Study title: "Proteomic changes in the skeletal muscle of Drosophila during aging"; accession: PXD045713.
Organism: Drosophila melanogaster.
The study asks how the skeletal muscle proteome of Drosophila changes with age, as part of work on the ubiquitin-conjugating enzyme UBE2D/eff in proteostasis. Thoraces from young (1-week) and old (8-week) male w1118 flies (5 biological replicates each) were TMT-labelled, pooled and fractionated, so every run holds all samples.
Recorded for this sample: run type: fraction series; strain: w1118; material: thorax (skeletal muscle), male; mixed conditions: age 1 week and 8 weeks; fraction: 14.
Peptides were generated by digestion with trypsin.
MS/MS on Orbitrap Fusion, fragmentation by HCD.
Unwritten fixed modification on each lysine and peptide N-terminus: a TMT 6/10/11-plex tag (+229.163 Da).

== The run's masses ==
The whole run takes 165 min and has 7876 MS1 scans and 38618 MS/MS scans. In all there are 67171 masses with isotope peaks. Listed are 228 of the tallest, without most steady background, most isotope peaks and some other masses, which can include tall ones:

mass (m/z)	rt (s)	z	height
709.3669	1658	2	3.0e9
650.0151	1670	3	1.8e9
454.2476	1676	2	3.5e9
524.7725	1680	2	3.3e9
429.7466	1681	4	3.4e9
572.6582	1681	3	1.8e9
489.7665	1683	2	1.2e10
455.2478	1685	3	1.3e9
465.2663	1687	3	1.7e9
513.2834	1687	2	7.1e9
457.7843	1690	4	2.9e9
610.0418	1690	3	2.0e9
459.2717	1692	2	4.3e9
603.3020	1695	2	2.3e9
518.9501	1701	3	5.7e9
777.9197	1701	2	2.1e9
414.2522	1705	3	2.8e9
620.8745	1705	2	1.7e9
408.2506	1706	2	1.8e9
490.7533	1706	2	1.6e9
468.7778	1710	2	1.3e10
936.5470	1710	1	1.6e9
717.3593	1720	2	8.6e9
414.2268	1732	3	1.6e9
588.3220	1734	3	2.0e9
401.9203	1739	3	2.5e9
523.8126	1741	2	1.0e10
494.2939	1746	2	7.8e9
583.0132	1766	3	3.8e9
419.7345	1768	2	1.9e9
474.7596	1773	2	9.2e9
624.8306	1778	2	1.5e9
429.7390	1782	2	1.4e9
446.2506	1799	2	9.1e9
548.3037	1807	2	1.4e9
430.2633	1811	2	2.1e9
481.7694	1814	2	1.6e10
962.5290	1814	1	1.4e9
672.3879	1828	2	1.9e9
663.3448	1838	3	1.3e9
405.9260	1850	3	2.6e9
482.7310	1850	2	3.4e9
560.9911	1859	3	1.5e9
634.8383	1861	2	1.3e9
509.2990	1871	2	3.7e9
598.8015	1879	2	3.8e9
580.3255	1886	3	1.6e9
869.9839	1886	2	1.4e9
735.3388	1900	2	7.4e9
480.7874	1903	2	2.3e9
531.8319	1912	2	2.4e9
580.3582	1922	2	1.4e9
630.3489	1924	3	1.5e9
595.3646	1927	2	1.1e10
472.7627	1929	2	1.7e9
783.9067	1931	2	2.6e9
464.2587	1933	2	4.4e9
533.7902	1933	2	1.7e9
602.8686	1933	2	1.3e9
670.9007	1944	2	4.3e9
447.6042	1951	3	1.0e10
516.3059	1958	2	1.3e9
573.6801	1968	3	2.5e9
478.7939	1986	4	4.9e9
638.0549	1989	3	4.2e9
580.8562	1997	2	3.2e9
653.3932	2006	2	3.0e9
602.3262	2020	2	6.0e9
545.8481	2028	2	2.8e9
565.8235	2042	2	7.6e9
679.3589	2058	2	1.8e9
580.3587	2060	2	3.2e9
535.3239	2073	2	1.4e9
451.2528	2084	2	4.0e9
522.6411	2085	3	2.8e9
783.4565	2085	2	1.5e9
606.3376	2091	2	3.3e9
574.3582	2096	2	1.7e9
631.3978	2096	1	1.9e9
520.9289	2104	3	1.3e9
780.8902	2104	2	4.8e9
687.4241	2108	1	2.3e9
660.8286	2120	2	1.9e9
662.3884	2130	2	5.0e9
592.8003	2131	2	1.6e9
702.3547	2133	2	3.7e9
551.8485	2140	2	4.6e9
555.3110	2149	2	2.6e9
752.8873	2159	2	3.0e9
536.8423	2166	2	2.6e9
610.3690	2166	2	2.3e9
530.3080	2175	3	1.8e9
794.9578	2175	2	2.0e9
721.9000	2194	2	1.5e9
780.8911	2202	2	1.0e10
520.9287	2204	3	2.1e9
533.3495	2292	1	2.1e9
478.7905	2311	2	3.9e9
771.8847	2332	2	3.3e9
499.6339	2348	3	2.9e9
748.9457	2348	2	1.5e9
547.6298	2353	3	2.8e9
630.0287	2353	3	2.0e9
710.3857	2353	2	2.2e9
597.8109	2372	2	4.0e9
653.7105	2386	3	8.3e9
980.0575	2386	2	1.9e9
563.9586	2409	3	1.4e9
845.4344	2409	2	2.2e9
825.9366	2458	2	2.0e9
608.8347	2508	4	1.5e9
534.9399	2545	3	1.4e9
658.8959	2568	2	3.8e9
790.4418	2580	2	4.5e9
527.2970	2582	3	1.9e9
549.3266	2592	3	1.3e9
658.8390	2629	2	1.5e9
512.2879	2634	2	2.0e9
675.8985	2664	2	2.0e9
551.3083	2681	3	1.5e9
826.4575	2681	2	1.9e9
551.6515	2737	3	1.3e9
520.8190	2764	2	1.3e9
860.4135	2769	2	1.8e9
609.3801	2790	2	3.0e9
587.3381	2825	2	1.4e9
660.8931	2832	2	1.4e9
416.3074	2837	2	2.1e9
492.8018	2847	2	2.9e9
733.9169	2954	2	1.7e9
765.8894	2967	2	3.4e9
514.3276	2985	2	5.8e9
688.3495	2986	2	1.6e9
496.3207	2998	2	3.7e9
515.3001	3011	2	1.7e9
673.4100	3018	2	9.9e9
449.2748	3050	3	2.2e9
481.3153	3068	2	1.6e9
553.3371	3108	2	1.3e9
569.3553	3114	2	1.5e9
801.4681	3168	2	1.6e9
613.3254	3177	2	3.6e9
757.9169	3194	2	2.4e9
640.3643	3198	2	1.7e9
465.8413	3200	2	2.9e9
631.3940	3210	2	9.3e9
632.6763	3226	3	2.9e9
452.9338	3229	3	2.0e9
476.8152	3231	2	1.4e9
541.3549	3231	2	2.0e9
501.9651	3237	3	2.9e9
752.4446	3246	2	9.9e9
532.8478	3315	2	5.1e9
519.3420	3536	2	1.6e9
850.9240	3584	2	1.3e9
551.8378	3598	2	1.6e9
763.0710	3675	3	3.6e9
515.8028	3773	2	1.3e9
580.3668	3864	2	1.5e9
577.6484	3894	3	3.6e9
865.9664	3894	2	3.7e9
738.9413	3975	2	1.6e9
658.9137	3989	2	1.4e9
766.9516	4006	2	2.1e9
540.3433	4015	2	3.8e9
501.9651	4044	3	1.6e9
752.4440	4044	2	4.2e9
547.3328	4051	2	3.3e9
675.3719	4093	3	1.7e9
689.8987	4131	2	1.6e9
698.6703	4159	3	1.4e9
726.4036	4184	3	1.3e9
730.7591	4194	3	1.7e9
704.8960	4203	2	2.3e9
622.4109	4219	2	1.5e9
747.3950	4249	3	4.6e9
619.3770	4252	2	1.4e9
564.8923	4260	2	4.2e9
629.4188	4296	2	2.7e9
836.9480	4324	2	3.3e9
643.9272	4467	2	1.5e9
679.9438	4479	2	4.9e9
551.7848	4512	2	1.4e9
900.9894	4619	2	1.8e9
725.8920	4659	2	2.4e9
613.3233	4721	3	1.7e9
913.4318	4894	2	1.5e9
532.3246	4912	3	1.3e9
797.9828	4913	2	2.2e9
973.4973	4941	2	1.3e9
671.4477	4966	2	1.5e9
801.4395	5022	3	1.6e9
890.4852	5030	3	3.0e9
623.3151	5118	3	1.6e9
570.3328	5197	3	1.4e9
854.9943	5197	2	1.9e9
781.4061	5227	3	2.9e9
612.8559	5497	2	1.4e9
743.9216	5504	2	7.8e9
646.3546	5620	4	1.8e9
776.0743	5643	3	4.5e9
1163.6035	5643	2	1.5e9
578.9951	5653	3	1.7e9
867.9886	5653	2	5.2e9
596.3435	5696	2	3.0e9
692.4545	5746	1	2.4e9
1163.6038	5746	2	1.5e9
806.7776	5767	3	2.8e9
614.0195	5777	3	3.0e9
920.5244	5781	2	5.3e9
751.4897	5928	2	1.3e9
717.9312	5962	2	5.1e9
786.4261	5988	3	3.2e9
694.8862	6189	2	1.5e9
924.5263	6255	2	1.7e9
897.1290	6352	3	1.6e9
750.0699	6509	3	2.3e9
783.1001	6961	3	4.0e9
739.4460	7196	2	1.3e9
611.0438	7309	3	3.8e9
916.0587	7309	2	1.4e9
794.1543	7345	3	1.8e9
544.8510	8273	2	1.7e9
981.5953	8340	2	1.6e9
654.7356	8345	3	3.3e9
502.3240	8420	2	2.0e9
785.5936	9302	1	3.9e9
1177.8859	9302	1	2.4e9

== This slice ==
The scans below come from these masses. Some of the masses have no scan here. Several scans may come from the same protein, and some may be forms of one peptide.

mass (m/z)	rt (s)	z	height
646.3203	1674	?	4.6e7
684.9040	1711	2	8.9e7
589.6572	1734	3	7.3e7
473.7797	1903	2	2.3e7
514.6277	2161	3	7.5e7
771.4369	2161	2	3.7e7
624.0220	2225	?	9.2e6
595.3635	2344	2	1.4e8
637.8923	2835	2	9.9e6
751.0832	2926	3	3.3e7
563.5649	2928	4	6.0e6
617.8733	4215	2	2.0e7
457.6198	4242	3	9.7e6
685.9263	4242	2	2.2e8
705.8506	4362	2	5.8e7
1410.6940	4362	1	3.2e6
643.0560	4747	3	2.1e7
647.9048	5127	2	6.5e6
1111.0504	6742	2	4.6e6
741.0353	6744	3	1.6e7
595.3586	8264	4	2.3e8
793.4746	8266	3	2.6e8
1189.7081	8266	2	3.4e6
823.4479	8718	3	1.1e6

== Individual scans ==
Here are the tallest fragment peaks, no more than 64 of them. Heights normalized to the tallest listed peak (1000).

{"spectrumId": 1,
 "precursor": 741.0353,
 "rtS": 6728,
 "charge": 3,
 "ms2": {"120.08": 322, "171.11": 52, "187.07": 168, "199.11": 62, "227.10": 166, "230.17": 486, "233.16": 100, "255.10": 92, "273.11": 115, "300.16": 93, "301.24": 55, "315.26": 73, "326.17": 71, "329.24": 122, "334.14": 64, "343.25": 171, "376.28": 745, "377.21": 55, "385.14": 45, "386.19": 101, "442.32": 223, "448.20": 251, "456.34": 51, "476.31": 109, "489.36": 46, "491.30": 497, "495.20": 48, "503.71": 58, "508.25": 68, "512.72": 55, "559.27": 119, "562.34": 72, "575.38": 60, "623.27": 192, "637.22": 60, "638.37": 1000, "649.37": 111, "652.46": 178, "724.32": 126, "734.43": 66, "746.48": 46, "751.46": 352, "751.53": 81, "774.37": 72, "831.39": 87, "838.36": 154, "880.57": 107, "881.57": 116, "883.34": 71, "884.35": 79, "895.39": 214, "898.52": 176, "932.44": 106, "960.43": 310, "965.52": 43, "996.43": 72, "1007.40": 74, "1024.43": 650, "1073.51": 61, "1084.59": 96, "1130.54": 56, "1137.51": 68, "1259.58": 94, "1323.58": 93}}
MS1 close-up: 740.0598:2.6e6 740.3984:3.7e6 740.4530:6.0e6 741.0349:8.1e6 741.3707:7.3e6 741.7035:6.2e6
Call: M(ox)MDTNGELGEFLFDK [very likely, 90%]; else MM(ox)DTNGELGEFLFDK [long shot, 5%]
Protein: Ferritin heavy chain (Fer1HCH, Q7KRU8)
Interpreted peaks for the leading candidate: 120.08: immonium F, 171.11: LG internal, 187.07: GE internal, 230.17: whole tag, 300.16: GEL internal, 334.14: GEF internal, 376.28: y1, 377.21: b1, 491.30: y2, 508.25: b2, 559.27: b3-CH4SO, 623.27: b3, 638.37: y3, 724.32: b4, 734.43: y4-NH3, 751.46: y4, 774.37: b5-CH4SO, 831.39: b6-CH4SO, 838.36: b5, 895.39: b6, 898.52: y5, 960.43: b7-CH4SO, 996.43: a7, 1007.40: b7-NH3, 1024.43: b7, 1073.51: b8-CH4SO, 1084.59: y7, 1130.54: b9-CH4SO, 1137.51: b8, 1259.58: b10-CH4SO, 1323.58: b10

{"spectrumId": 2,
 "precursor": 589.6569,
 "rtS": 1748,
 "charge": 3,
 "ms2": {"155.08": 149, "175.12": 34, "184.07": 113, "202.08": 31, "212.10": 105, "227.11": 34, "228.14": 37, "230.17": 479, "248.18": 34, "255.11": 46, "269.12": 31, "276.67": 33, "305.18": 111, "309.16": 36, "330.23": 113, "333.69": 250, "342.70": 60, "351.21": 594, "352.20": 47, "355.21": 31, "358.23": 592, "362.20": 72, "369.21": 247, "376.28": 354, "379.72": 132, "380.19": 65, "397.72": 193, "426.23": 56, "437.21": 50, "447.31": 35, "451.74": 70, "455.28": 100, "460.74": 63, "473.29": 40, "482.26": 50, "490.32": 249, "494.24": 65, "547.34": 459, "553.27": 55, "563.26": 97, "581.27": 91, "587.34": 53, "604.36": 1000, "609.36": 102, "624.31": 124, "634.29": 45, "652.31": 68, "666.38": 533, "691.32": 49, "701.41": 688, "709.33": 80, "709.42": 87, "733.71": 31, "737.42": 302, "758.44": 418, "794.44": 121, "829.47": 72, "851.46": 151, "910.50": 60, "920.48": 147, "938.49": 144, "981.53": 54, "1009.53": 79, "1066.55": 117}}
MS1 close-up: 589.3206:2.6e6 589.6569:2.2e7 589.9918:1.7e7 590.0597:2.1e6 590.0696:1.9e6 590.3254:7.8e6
Call: QPPGGAGGSAGPGGNK [near certain, 99%]
Protein: Transcription factor BTF3 (uncNacbeta, Q9VPR2)
Interpreted peaks: 155.08: PG internal, 184.07: GGS-H2O internal, 202.08: GGS internal, 212.10: PGG internal, 230.17: whole tag, 269.12: GPGG internal, 309.16: PPGG internal, 330.23: a1, 342.70: y5-NH3²⁺, 351.21: y5²⁺, 358.23: b1, 376.28: y1, 379.72: y6²⁺, 380.19: PPGGA internal, 437.21: PPGGAG internal, 455.28: b2, 473.29: y2-NH3, 490.32: y2, 547.34: y3, 587.34: y4-NH3, 604.36: y4, 609.36: b4, 666.38: b5, 701.41: y5, 709.42: a6, 737.42: b6, 758.44: y6, 794.44: b7, 829.47: y7, 851.46: b8, 910.50: a9, 920.48: b9-H2O, 938.49: b9, 981.53: a10, 1009.53: b10, 1066.55: b11

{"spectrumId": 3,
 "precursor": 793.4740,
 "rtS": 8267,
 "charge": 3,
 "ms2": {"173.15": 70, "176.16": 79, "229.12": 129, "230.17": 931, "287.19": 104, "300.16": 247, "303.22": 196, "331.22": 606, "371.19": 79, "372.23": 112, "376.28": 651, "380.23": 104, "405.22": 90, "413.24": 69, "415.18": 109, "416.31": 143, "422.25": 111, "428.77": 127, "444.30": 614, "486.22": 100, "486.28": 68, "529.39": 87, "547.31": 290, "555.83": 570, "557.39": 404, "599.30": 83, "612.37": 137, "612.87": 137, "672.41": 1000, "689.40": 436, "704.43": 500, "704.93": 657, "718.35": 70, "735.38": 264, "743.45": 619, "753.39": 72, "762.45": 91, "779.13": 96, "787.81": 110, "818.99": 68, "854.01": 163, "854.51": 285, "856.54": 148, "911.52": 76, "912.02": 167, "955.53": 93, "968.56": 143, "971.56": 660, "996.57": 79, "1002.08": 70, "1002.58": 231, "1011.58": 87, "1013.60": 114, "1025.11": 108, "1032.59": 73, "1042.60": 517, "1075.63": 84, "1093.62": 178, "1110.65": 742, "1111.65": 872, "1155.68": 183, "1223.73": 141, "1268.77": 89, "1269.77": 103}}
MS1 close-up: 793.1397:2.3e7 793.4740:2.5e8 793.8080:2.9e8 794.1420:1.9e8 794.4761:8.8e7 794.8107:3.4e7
Call: TLIDALDAILPPARPTDK [near certain, 99%]
Protein: Elongation factor 1-alpha 1 (eEF1alpha1, P08736)
Interpreted peaks: 229.12: ID internal, 230.17: whole tag, 300.16: IDA internal, 303.22: a1, 331.22: b1, 371.19: ALDA internal, 376.28: y1, 413.24: LIDA internal, 415.18: DALD internal, 416.31: a2, 422.25: PPAR internal, 444.30: b2, 529.39: a3, 547.31: y8-NH3²⁺, 555.83: y8²⁺, 557.39: b3, 612.37: y9²⁺, 612.87: y9²⁺ iso1, 672.41: b4, 689.40: y4, 704.43: y11²⁺, 704.93: y11²⁺ iso1, 743.45: b5, 787.81: p-NH3³⁺, 854.01: y14²⁺, 854.51: y14²⁺ iso1, 856.54: b6, 911.52: y15²⁺, 971.56: b7, 996.57: y7-NH3, 1002.08: b17²⁺, 1013.60: y7, 1042.60: b8, 1093.62: y8-NH3, 1110.65: y8, 1111.65: y8 iso1, 1155.68: b9, 1223.73: y9, 1268.77: b10, 1269.77: b10 iso1

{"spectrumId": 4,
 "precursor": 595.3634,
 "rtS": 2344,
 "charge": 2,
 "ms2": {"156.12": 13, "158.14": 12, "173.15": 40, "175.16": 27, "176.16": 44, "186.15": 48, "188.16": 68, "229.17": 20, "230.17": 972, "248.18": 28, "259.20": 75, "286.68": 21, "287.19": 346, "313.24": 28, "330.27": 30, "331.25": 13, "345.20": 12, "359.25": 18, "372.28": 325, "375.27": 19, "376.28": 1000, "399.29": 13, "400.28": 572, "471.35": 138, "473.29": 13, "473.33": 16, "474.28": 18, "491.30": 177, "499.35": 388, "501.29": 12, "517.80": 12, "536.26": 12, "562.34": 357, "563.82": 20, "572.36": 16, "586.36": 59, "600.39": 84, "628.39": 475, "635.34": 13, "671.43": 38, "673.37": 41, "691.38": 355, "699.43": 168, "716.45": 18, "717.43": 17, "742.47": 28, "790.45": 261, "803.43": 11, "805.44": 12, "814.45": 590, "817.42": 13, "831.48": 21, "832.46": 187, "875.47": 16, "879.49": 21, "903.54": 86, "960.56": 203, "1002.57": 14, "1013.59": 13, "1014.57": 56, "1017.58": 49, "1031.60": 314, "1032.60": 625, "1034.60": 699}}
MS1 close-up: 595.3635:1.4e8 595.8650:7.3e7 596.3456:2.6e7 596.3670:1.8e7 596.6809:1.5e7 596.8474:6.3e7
Call: GLVEADK [near certain, 99%]
Protein: Valine--tRNA ligase (ValRS, A0A0B4KF06)
Interpreted peaks: 230.17: whole tag, 259.20: a1, 287.19: b1, 359.25: y1-NH3, 372.28: a2, 376.28: y1, 400.28: b2, 471.35: a3, 473.29: y2-H2O, 474.28: y2-NH3, 491.30: y2, 499.35: b3, 562.34: y3, 586.36: p-H2O²⁺, 600.39: a4, 628.39: b4, 671.43: a5, 673.37: y4-H2O, 691.38: y4, 699.43: b5, 790.45: y5, 814.45: b6, 903.54: y6

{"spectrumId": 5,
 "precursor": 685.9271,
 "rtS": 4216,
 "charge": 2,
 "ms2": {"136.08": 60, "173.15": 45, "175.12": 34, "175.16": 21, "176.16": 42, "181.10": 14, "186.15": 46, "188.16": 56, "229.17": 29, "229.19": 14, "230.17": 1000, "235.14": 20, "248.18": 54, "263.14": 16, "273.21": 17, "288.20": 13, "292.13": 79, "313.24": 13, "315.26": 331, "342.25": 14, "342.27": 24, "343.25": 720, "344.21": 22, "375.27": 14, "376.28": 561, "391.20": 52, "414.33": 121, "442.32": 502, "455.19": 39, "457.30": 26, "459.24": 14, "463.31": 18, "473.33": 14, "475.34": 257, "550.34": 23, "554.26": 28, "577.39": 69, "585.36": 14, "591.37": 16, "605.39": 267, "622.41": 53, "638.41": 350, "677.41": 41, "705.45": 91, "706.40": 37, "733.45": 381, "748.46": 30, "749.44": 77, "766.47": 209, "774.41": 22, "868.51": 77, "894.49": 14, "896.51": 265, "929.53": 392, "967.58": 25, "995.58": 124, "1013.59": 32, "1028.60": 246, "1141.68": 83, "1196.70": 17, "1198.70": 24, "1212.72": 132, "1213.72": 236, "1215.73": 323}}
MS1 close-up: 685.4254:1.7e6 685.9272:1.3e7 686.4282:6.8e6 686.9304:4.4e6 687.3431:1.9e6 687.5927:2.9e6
Call: LVYQYVK [near certain, 99%]
Protein: Large ribosomal subunit protein eL34 (RpL34b, Q9VHE5)
Interpreted peaks: 136.08: immonium Y, 230.17: whole tag, 235.14: VY-CO internal, 263.14: VY internal, 292.13: YQ internal, 315.26: a1, 343.25: b1, 376.28: y1, 391.20: VYQ internal, 414.33: a2, 442.32: b2, 455.19: YQY internal, 475.34: y2, 554.26: VYQY internal, 577.39: a3, 605.39: b3, 638.41: y3, 677.41: p-NH3²⁺, 705.45: a4, 733.45: b4, 748.46: y4-H2O, 749.44: y4-NH3, 766.47: y4, 868.51: a5, 896.51: b5, 929.53: y5, 967.58: a6, 995.58: b6, 1028.60: y6

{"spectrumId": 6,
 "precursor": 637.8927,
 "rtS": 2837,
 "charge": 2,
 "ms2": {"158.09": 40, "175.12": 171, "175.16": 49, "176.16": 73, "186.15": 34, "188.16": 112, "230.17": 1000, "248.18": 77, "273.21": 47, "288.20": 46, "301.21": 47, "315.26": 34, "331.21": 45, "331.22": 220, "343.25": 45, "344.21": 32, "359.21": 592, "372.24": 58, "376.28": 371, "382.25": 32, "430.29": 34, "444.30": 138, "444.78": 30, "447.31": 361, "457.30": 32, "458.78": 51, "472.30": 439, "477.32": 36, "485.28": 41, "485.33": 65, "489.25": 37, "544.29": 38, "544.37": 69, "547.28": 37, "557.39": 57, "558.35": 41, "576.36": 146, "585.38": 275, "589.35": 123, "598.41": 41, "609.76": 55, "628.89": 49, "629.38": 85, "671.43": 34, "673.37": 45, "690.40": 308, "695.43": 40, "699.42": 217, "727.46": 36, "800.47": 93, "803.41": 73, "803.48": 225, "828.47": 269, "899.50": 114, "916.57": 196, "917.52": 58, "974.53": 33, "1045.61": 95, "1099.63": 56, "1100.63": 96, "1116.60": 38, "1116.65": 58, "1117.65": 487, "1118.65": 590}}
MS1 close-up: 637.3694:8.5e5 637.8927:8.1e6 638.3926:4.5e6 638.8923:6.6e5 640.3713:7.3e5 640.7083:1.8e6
Call: EIAGVEAK [very likely, 90%]
Protein: Probable prefoldin subunit 4 (Pfdn4, Q9VRL3)
Interpreted peaks: 230.17: whole tag, 331.22: a1, 359.21: b1, 376.28: y1, 430.29: y2-NH3, 444.30: a2, 447.31: y2, 472.30: b2, 558.35: y3-H2O, 576.36: y3, 628.89: p-H2O²⁺, 629.38: p-NH3²⁺, 671.43: a5, 699.42: b5, 800.47: a6, 803.48: y6, 828.47: b6, 899.50: b7, 916.57: y7
Probably mixed in: AAILESEGVR (2+, m/z 637.37): 175.12: y1, 331.21: y3, 372.24: b2, 485.33: b3, 547.28: y5, 598.41: b4, 727.46: b5

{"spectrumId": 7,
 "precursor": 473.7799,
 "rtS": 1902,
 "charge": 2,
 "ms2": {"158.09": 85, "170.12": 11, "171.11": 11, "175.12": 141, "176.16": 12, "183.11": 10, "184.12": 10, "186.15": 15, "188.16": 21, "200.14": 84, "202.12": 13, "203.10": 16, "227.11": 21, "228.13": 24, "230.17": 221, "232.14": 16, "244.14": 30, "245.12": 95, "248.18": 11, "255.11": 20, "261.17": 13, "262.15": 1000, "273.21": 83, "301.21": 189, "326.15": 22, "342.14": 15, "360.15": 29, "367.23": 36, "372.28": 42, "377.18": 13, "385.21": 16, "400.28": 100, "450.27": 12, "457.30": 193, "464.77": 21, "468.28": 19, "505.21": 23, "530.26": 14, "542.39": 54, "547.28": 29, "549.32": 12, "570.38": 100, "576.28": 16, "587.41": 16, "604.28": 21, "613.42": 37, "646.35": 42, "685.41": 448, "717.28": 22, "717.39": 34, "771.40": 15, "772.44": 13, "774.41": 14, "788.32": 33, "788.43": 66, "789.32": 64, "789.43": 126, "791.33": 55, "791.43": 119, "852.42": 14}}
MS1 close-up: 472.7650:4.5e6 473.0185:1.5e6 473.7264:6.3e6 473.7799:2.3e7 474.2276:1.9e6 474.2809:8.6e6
Call: AVGLDSR [near certain, 99%]
Protein: UDP-glucose 6-dehydrogenase (sgl, O02373)
Interpreted peaks: 158.09: y1-NH3, 171.11: GL internal, 175.12: y1, 230.17: whole tag, 244.14: y2-H2O, 245.12: y2-NH3, 262.15: y2, 273.21: a1, 301.21: b1, 360.15: y3-NH3, 372.28: a2, 377.18: y3, 385.21: VGLD internal, 400.28: b2, 457.30: b3, 464.77: p-H2O²⁺, 530.26: y5-NH3, 542.39: a4, 547.28: y5, 570.38: b4, 646.35: y6, 685.41: b5, 772.44: b6

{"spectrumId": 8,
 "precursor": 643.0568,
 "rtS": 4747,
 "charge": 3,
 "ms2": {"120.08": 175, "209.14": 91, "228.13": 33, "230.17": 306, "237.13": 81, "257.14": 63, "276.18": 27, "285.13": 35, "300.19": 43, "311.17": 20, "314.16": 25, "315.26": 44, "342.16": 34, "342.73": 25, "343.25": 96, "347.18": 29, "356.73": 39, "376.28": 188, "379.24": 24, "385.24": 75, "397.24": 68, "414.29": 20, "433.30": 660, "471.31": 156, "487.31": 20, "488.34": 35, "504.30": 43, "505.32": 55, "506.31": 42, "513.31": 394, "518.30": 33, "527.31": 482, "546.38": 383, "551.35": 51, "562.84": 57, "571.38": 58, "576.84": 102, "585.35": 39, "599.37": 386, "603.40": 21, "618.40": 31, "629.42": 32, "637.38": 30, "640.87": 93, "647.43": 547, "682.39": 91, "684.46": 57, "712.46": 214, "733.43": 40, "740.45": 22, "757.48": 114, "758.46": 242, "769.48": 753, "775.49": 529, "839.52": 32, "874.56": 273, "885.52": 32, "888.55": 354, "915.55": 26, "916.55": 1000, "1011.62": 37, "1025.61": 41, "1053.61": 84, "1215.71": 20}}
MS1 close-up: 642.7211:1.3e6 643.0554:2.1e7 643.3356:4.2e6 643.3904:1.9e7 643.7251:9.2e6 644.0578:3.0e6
Call: LQQIGFHVQTIGK [near certain, 99%]
Protein: UDP-glucose 6-dehydrogenase (sgl, O02373)
Interpreted peaks: 120.08: immonium F, 209.14: HV-CO internal, 228.13: VQ internal, 230.17: whole tag, 237.13: HV internal, 257.14: FH-CO internal, 285.13: FH internal, 315.26: a1, 342.16: GFH internal, 343.25: b1, 376.28: y1, 379.24: y5-H2O²⁺, 433.30: y2, 471.31: b2, 506.31: y7²⁺, 518.30: b7-H2O²⁺, 527.31: b7²⁺, 546.38: y3, 571.38: a3, 576.84: b8²⁺, 599.37: b3, 629.42: y4-H2O, 637.38: p-NH3³⁺, 640.87: b9²⁺, 647.43: y4, 682.39: b10-H2O²⁺, 684.46: a4, 712.46: b4, 757.48: y5-H2O, 758.46: y5-NH3, 769.48: b5, 775.49: y5, 874.56: y6, 888.55: a6, 916.55: b6, 1011.62: y7, 1025.61: a7, 1053.61: b7, 1215.71: y9

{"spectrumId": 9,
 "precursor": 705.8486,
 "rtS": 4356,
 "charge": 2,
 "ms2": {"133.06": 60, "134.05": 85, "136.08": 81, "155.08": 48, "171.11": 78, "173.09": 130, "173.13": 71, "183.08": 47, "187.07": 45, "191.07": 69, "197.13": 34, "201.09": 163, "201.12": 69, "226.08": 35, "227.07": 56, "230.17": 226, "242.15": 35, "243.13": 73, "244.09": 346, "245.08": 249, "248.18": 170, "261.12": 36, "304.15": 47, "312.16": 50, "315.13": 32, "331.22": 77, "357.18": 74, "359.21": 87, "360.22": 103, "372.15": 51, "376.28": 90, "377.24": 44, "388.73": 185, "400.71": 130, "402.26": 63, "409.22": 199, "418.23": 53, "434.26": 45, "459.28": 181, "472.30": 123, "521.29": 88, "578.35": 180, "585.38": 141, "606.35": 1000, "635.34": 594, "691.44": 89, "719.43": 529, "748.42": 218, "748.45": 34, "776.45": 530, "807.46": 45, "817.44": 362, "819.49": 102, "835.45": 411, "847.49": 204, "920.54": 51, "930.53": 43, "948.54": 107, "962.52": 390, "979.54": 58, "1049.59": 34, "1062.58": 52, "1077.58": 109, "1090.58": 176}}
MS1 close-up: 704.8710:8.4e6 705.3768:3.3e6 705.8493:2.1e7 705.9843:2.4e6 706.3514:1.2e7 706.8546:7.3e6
Call: FGSNISLEAED [near certain, 99%]
Protein: Probable prefoldin subunit 4 (Pfdn4, Q9VRL3)
Interpreted peaks: 134.05: y1, 230.17: whole tag, 245.08: y2-H2O, 377.24: b1, 434.26: b2, 521.29: b3, 635.34: b4, 748.42: b5, 807.46: a6, 817.44: b6-H2O, 835.45: b6, 920.54: a7, 930.53: b7-H2O, 948.54: b7, 1049.59: a8, 1077.58: b8

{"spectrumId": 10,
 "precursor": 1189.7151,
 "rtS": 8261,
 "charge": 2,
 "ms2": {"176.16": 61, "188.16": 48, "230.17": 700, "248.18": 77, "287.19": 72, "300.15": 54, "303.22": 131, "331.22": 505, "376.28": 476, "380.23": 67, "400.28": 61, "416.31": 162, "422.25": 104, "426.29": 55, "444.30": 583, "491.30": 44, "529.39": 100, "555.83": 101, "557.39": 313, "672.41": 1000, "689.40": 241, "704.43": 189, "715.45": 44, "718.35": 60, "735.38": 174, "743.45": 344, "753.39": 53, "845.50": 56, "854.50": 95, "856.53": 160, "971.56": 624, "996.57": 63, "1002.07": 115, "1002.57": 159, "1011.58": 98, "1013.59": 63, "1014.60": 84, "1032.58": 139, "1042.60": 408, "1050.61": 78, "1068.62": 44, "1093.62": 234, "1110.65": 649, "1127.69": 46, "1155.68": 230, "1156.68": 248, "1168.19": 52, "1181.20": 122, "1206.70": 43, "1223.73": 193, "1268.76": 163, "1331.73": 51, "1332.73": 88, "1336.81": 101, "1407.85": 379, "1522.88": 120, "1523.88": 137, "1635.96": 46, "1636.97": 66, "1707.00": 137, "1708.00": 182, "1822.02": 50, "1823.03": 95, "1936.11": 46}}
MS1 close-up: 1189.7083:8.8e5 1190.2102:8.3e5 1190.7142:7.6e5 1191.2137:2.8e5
Same neutral mass as scan 3, at another charge and at about the same time. The peaks in common include scan 3's b10, b17²⁺, y1, y4, y7, y8, y9 and y11²⁺.
Call: TLIDALDAILPPARPTDK [very likely, 90%]
Protein: Elongation factor 1-alpha 1 (eEF1alpha1, P08736)
Interpreted peaks: 230.17: whole tag, 300.15: IDA internal, 303.22: a1, 331.22: b1, 376.28: y1, 416.31: a2, 422.25: PPAR internal, 426.29: b2-H2O, 444.30: b2, 491.30: y2, 529.39: a3, 557.39: b3, 672.41: b4, 689.40: y4, 704.43: y11²⁺, 715.45: a5, 743.45: b5, 845.50: y5, 856.53: b6, 971.56: b7, 996.57: y7-NH3, 1002.07: b17²⁺, 1002.57: b17²⁺ iso1, 1013.59: y7, 1014.60: a8, 1042.60: b8, 1093.62: y8-NH3, 1110.65: y8, 1127.69: a9, 1155.68: b9, 1156.68: b9 iso1, 1181.20: p-NH3²⁺, 1206.70: y9-NH3, 1223.73: y9, 1268.76: b10, 1336.81: y10, 1407.85: y11, 1522.88: y12, 1523.88: y12 iso1, 1635.96: y13, 1636.97: y13 iso1, 1707.00: y14, 1708.00: y14 iso1, 1822.02: y15, 1823.03: y15 iso1

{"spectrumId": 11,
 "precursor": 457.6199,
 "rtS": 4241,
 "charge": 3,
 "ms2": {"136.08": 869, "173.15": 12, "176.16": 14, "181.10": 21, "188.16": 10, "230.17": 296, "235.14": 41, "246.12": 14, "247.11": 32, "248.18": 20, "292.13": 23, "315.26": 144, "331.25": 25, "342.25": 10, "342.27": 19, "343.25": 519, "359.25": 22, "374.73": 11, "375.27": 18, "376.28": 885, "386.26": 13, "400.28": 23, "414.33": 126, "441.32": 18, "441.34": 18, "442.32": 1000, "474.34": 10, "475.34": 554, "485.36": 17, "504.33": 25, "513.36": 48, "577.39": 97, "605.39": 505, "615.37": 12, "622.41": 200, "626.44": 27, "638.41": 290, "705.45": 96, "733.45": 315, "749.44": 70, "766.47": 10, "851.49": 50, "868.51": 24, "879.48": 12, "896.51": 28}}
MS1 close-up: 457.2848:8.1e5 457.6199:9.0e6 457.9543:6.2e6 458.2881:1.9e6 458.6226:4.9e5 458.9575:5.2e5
The same neutral mass as scan 5, at another charge and at about the same time. Shared peaks include scan 5's b2, b3, b4, b5, y1, y2, y3 and y4.
Call: LVYQYVK [near certain, 99%]
Protein: Large ribosomal subunit protein eL34 (RpL34b, Q9VHE5)
Interpreted peaks: 136.08: immonium Y, 230.17: whole tag, 292.13: YQ internal, 315.26: a1, 343.25: b1, 359.25: y1-NH3, 376.28: y1, 414.33: a2, 442.32: b2, 475.34: y2, 577.39: a3, 605.39: b3, 638.41: y3, 705.45: a4, 733.45: b4, 749.44: y4-NH3, 766.47: y4, 868.51: a5, 879.48: b5-NH3, 896.51: b5

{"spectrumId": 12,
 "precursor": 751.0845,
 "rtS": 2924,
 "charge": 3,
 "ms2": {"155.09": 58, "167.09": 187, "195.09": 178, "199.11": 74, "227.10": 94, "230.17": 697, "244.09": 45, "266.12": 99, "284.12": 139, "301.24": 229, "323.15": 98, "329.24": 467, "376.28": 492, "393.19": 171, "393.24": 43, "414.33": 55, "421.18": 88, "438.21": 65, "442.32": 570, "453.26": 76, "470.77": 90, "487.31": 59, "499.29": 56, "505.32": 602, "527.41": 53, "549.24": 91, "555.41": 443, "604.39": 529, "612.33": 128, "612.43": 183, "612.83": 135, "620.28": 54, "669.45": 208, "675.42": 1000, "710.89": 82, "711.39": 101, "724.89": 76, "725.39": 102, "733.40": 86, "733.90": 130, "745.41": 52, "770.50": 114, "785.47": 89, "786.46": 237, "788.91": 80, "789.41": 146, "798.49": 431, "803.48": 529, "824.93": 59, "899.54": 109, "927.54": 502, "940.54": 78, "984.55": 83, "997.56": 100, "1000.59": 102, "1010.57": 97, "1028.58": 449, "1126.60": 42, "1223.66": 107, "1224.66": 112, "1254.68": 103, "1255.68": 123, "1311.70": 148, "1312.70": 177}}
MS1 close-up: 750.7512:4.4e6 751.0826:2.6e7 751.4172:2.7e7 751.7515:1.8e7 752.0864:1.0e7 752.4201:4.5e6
Call: VLIGGEETPEGHQAVEK [near certain, 99%]
Protein: UDP-glucose 6-dehydrogenase (sgl, O02373)
Interpreted peaks: 167.09: GH-CO internal, 195.09: GH internal, 199.11: TP internal, 227.10: PE internal, 230.17: whole tag, 244.09: GGE internal, 266.12: HQ internal, 284.12: PEG internal, 301.24: a1, 323.15: GHQ internal, 329.24: b1, 376.28: y1, 393.24: y5-H2O²⁺, 414.33: a2, 421.18: PEGH internal, 442.32: b2, 470.77: y6²⁺, 487.31: y2-H2O, 499.29: y7²⁺, 505.32: y2, 527.41: a3, 549.24: PEGHQ internal, 555.41: b3, 604.39: y3, 612.33: y9²⁺, 612.43: b4, 612.83: y9²⁺ iso1, 620.28: PEGHQA internal, 669.45: b5, 675.42: y4, 724.89: b12²⁺, 725.39: b12²⁺ iso1, 745.41: p-NH3³⁺, 770.50: a6, 785.47: y5-H2O, 786.46: y5-NH3, 788.91: b13²⁺, 789.41: b13²⁺ iso1, 798.49: b6, 803.48: y5, 899.54: a7, 927.54: b7, 940.54: y6, 997.56: y7, 1000.59: a8, 1010.57: b8-H2O, 1028.58: b8, 1126.60: y8, 1223.66: y9, 1224.66: y9 iso1, 1254.68: b10, 1255.68: b10 iso1, 1311.70: b11, 1312.70: b11 iso1

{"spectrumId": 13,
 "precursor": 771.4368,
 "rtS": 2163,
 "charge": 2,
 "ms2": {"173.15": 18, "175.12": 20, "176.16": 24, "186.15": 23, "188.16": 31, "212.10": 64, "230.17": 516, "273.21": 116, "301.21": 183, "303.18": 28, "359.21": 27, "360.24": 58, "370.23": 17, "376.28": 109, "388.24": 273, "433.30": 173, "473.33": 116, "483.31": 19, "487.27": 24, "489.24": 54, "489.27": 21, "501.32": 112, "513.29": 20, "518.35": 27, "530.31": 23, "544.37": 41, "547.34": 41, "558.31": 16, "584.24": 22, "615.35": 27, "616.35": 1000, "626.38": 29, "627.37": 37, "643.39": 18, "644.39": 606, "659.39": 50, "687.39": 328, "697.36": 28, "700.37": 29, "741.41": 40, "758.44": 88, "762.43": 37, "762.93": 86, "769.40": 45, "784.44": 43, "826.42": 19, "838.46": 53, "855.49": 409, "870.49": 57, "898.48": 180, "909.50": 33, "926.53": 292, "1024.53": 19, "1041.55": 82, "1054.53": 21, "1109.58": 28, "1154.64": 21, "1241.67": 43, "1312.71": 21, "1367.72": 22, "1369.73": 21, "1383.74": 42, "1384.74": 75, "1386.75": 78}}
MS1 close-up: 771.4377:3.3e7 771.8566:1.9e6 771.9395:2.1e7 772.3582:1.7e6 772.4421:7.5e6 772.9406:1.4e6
Call: ASIDAPNPNGK [near certain, 99%]
Protein: Valine--tRNA ligase (ValRS, A0A0B4KF06)
Interpreted peaks: 212.10: PN internal, 230.17: whole tag, 273.21: a1, 301.21: b1, 360.24: a2, 370.23: b2-H2O, 376.28: y1, 388.24: b2, 433.30: y2, 473.33: a3, 483.31: b3-H2O, 501.32: b3, 530.31: y3-NH3, 547.34: y3, 616.35: b4, 626.38: y4-H2O, 627.37: y4-NH3, 644.39: y4, 659.39: a5, 687.39: b5, 741.41: y5-NH3, 758.44: y5, 762.43: p-H2O²⁺, 762.93: p-NH3²⁺, 784.44: b6, 838.46: y6-NH3, 855.49: y6, 870.49: a7, 898.48: b7, 909.50: y7-NH3, 926.53: y7, 1024.53: y8-NH3, 1041.55: y8, 1109.58: b9, 1154.64: y9, 1241.67: y10

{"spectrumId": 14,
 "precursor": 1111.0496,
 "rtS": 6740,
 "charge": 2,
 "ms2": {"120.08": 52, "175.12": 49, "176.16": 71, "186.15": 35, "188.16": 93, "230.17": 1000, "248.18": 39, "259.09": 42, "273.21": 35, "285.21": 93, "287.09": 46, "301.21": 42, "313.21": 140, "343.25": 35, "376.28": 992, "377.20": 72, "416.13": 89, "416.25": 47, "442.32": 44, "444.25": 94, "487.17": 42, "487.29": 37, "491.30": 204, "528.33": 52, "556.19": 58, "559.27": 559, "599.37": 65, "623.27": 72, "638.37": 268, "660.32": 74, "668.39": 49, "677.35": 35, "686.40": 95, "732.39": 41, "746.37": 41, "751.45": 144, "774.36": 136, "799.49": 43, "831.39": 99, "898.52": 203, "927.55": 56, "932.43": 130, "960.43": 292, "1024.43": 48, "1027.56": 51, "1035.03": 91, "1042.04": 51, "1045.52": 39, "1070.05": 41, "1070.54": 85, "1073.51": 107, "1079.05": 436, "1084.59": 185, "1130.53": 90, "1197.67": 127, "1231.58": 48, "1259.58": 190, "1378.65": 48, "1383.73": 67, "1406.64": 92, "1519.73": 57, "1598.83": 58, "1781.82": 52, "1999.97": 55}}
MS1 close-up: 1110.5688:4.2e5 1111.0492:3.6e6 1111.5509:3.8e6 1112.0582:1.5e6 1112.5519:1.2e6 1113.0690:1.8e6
Same neutral mass as scan 1, at another charge and at about the same time. The peaks in common include scan 1's b3, b7, y1, y2, y3, y4, y5 and y7.
Call: M(ox)MDTNGELGEFLFDK [near certain, 98%]
Protein: Ferritin heavy chain (Fer1HCH, Q7KRU8)
Interpreted peaks: 120.08: immonium F, 230.17: whole tag, 376.28: y1, 377.20: b1, 444.25: b2-CH4SO, 491.30: y2, 559.27: b3-CH4SO, 623.27: b3, 638.37: y3, 660.32: b4-CH4SO, 751.45: y4, 774.36: b5-CH4SO, 831.39: b6-CH4SO, 898.52: y5, 960.43: b7-CH4SO, 1024.43: b7, 1027.56: y6, 1073.51: b8-CH4SO, 1079.05: p-CH4SO²⁺, 1084.59: y7, 1130.53: b9-CH4SO, 1197.67: y8, 1259.58: b10-CH4SO, 1383.73: y10, 1406.64: b11-CH4SO, 1519.73: b12-CH4SO, 1598.83: y12, 1781.82: b14-CH4SO

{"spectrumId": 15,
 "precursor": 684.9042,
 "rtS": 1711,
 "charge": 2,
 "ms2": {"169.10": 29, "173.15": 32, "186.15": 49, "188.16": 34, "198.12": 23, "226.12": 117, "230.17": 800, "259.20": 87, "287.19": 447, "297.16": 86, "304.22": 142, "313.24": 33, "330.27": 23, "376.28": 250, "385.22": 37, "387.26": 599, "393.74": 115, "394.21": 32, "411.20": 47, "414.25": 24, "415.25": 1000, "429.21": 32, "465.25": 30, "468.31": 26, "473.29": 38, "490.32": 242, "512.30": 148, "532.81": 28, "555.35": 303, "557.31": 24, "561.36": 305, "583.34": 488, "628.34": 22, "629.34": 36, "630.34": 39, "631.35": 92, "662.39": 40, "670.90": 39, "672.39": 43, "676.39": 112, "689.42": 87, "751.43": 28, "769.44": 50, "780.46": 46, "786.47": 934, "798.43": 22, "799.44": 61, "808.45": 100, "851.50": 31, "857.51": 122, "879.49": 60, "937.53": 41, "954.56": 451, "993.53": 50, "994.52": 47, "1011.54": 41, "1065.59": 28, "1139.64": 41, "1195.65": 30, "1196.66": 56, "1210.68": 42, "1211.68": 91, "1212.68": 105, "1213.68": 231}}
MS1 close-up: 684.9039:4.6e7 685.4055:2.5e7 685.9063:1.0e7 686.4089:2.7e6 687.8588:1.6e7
Call: GQPAPQANK [near certain, 99%]
Protein: Transcription factor BTF3 (uncNacbeta, Q9VPR2)
Interpreted peaks: 169.10: PA internal, 198.12: QP-CO internal, 226.12: QP internal, 230.17: whole tag, 259.20: a1, 287.19: b1, 297.16: QPA internal, 376.28: y1, 385.22: y5-NH3²⁺, 387.26: a2, 393.74: y5²⁺, 394.21: QPAP internal, 411.20: PQAN internal, 415.25: b2, 465.25: PAPQA internal, 473.29: y2-NH3, 490.32: y2, 512.30: b3, 555.35: a4, 561.36: y3, 583.34: b4, 662.39: b5-H2O, 672.39: y4-NH3, 676.39: p-NH3²⁺, 689.42: y4, 769.44: y5-NH3, 780.46: a6, 786.47: y5, 808.45: b6, 851.50: a7, 857.51: y6, 879.49: b7, 937.53: y7-NH3, 954.56: y7, 993.53: b8, 1065.59: y8-NH3

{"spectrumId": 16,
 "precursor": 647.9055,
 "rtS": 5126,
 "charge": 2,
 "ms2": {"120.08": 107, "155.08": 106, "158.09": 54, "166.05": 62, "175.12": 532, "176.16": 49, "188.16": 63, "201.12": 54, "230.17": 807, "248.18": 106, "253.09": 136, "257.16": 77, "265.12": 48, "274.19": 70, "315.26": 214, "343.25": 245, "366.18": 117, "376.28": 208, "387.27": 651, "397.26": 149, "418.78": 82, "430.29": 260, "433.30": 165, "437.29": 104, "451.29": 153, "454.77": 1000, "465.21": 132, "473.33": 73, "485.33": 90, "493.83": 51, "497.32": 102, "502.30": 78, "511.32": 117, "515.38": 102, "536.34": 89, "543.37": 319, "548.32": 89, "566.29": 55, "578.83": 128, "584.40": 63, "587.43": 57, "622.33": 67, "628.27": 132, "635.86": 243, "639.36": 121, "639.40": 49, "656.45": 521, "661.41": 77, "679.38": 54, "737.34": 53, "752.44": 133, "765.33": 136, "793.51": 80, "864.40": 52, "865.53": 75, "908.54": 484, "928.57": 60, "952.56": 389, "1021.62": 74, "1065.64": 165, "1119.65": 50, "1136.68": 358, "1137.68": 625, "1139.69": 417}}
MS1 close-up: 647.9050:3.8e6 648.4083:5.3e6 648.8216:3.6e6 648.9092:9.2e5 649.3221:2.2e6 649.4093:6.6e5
Call: TVLHLDIVR [toss-up, 45%]; else TVLLHIDVR [long shot, 5%]; else other [toss-up, 50%]
Interpreted peaks for the leading candidate: 158.09: y1-NH3, 175.12: y1, 230.17: whole tag, 257.16: y2-NH3, 274.19: y2, 366.18: HLD internal, 387.27: y3, 397.26: b5²⁺, 430.29: b2, 454.77: b6²⁺, 502.30: y4, 511.32: b7²⁺, 515.38: a3, 543.37: b3, 639.40: p-NH3²⁺, 752.44: y6, 793.51: b5, 865.53: y7, 908.54: b6, 1021.62: b7

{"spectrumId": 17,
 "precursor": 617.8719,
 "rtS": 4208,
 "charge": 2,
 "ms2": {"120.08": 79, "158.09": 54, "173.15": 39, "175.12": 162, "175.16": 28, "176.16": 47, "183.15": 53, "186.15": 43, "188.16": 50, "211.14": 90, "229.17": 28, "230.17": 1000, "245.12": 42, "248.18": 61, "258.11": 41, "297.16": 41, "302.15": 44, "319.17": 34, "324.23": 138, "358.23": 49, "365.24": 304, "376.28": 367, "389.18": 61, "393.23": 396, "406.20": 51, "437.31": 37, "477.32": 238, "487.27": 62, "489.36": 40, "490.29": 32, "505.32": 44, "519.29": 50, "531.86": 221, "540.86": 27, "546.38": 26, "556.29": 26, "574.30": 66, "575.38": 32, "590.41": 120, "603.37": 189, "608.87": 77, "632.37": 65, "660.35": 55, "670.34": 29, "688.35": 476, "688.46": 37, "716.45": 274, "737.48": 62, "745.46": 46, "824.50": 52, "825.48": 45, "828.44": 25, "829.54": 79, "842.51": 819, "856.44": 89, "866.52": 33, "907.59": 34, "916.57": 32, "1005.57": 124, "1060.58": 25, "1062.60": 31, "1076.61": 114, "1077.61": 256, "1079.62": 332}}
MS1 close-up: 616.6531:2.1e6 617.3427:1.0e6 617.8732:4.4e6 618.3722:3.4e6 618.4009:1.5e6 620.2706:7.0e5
Call: YPLLISGSR [near certain, 99%]
Protein: IP21342p (CG15786-RA, C3KGQ8)
Interpreted peaks: 158.09: y1-NH3, 175.12: y1, 230.17: whole tag, 245.12: y2-NH3, 302.15: y3-NH3, 319.17: y3, 324.23: PLL internal, 365.24: a1, 389.18: y4-NH3, 393.23: b1, 406.20: y4, 437.31: PLLI internal, 490.29: b2, 519.29: y5, 575.38: a3, 603.37: b3, 608.87: p-H2O²⁺, 632.37: y6, 688.46: a4, 716.45: b4, 745.46: y7, 824.50: y8-H2O, 825.48: y8-NH3, 829.54: b5, 842.51: y8, 916.57: b6

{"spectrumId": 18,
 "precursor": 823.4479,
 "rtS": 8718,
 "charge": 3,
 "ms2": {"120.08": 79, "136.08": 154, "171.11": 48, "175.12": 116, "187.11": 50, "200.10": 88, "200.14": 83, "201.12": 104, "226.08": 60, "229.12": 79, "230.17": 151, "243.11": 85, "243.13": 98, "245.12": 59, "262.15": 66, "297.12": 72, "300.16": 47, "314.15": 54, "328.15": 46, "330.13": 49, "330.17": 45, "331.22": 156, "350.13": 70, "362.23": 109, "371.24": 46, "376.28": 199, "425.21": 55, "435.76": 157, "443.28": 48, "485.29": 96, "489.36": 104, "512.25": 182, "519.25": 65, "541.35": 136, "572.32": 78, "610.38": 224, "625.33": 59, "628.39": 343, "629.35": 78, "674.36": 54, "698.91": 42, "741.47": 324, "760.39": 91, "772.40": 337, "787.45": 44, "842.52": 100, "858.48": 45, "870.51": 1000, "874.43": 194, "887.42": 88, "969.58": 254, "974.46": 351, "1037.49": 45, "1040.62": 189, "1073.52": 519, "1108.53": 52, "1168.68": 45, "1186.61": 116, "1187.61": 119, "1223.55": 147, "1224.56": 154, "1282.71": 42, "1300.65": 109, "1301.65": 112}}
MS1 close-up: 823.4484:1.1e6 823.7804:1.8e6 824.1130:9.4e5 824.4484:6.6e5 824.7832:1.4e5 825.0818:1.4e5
Call: TPLSLEVAQNIVSDFISYSR [near certain, 99%]
Protein: Integrator complex subunit 15 (IntS15, Q9VPF9)
Interpreted peaks: 120.08: immonium F, 136.08: immonium Y, 171.11: VA internal, 175.12: y1, 187.11: VS internal, 200.10: AQ internal, 201.12: LS internal, 229.12: EV internal, 230.17: whole tag, 243.11: QN internal, 243.13: LE internal, 245.12: y2-NH3, 262.15: y2, 300.16: EVA internal, 314.15: AQN internal, 330.17: SLE internal, 331.22: b1, 350.13: SDF internal, 425.21: y3, 512.25: y4, 541.35: b3, 610.38: b4-H2O, 625.33: y5, 628.39: b4, 741.47: b5, 772.40: y6, 842.52: a6, 870.51: b6, 887.42: y7, 969.58: b7, 974.46: y8, 1040.62: b8, 1073.52: y9, 1168.68: b9, 1186.61: y10, 1187.61: y10 iso1, 1282.71: b10, 1300.65: y11, 1301.65: y11 iso1

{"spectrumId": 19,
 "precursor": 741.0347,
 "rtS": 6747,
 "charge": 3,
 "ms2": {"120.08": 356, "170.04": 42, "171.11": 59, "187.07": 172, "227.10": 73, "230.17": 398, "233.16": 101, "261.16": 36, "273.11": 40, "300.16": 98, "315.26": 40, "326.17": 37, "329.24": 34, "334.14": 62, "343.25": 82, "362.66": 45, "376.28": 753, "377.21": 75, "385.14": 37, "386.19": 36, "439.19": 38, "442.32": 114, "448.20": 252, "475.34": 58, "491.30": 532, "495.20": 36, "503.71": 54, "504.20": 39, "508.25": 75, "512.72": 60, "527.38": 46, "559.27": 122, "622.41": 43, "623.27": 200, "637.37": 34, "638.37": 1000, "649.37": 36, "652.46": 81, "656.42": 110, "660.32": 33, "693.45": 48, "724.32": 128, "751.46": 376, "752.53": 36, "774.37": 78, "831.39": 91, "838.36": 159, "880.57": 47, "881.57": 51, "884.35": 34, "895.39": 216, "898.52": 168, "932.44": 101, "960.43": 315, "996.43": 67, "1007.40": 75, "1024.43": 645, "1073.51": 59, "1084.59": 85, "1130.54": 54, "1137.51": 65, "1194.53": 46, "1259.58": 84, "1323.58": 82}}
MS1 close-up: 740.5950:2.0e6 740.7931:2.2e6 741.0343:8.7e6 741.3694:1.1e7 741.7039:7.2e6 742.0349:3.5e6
Same precursor as scan 1 and at about the same time. Recurring here: that scan's b8, b10, y1, y2, y3, y4, y5 and y7.
Call: M(ox)MDTNGELGEFLFDK [very likely, 95%]
Protein: Ferritin heavy chain (Fer1HCH, Q7KRU8)
Interpreted peaks: 120.08: immonium F, 171.11: LG internal, 187.07: GE internal, 230.17: whole tag, 233.16: FL-CO internal, 261.16: FL internal, 300.16: GEL internal, 334.14: GEF internal, 376.28: y1, 377.21: b1, 491.30: y2, 508.25: b2, 559.27: b3-CH4SO, 623.27: b3, 638.37: y3, 660.32: b4-CH4SO, 724.32: b4, 751.46: y4, 774.37: b5-CH4SO, 831.39: b6-CH4SO, 838.36: b5, 895.39: b6, 898.52: y5, 960.43: b7-CH4SO, 996.43: a7, 1007.40: b7-NH3, 1024.43: b7, 1073.51: b8-CH4SO, 1084.59: y7, 1130.54: b9-CH4SO, 1137.51: b8, 1194.53: b9, 1259.58: b10-CH4SO, 1323.58: b10

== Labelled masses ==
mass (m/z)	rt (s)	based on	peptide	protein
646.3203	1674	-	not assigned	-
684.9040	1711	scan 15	GQPAPQANK	uncNacbeta
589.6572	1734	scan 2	QPPGGAGGSAGPGGNK	uncNacbeta
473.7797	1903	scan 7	AVGLDSR	sgl
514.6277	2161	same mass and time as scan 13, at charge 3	ASIDAPNPNGK	ValRS
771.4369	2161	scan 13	ASIDAPNPNGK	ValRS
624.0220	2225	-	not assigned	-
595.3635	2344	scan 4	GLVEADK	ValRS
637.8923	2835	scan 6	EIAGVEAK	Pfdn4
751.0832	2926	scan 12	VLIGGEETPEGHQAVEK	sgl
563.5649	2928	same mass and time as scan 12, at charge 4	VLIGGEETPEGHQAVEK	sgl
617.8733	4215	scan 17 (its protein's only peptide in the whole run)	YPLLISGSR	IP21342p (C3KGQ8) (rests on one peptide)
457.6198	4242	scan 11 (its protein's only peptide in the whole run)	LVYQYVK	RpL34b (rests on one peptide)
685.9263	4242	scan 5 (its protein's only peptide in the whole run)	LVYQYVK	RpL34b (rests on one peptide)
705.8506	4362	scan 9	FGSNISLEAED	Pfdn4
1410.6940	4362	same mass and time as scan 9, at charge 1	FGSNISLEAED	Pfdn4
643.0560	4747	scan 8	LQQIGFHVQTIGK	sgl
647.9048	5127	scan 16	TVLHLDIVR (only a guess)	-
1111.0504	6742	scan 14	M(ox)MDTNGELGEFLFDK	Fer1HCH
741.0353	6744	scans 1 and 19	M(ox)MDTNGELGEFLFDK	Fer1HCH
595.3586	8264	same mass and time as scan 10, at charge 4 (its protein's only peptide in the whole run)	TLIDALDAILPPARPTDK	eEF1alpha1 (rests on one peptide)
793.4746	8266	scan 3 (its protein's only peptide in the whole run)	TLIDALDAILPPARPTDK	eEF1alpha1 (rests on one peptide)
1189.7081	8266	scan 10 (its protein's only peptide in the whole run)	TLIDALDAILPPARPTDK	eEF1alpha1 (rests on one peptide)
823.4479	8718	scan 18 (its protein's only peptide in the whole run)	TPLSLEVAQNIVSDFISYSR	IntS15 (rests on one peptide)

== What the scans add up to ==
- Scans 2 and 15: 2 peptides of Transcription factor BTF3 (uncNacbeta, Q9VPR2). These scans cover residues 236-244 and 677-692 of its 795 residues.
- Scans 4 and 13: 2 peptides of Valine--tRNA ligase (ValRS, A0A0B4KF06). These scans cover residues 120-130 and 985-991 of its 1055 residues.
- Scans 6 and 9: 2 peptides of Probable prefoldin subunit 4 (Pfdn4, Q9VRL3). These scans cover residues 102-109 and 128-138 of its 138 residues.
- Scans 7, 8 and 12: 3 peptides of UDP-glucose 6-dehydrogenase (sgl, O02373). These scans cover residues 174-190, 250-256 and 447-459 of its 476 residues.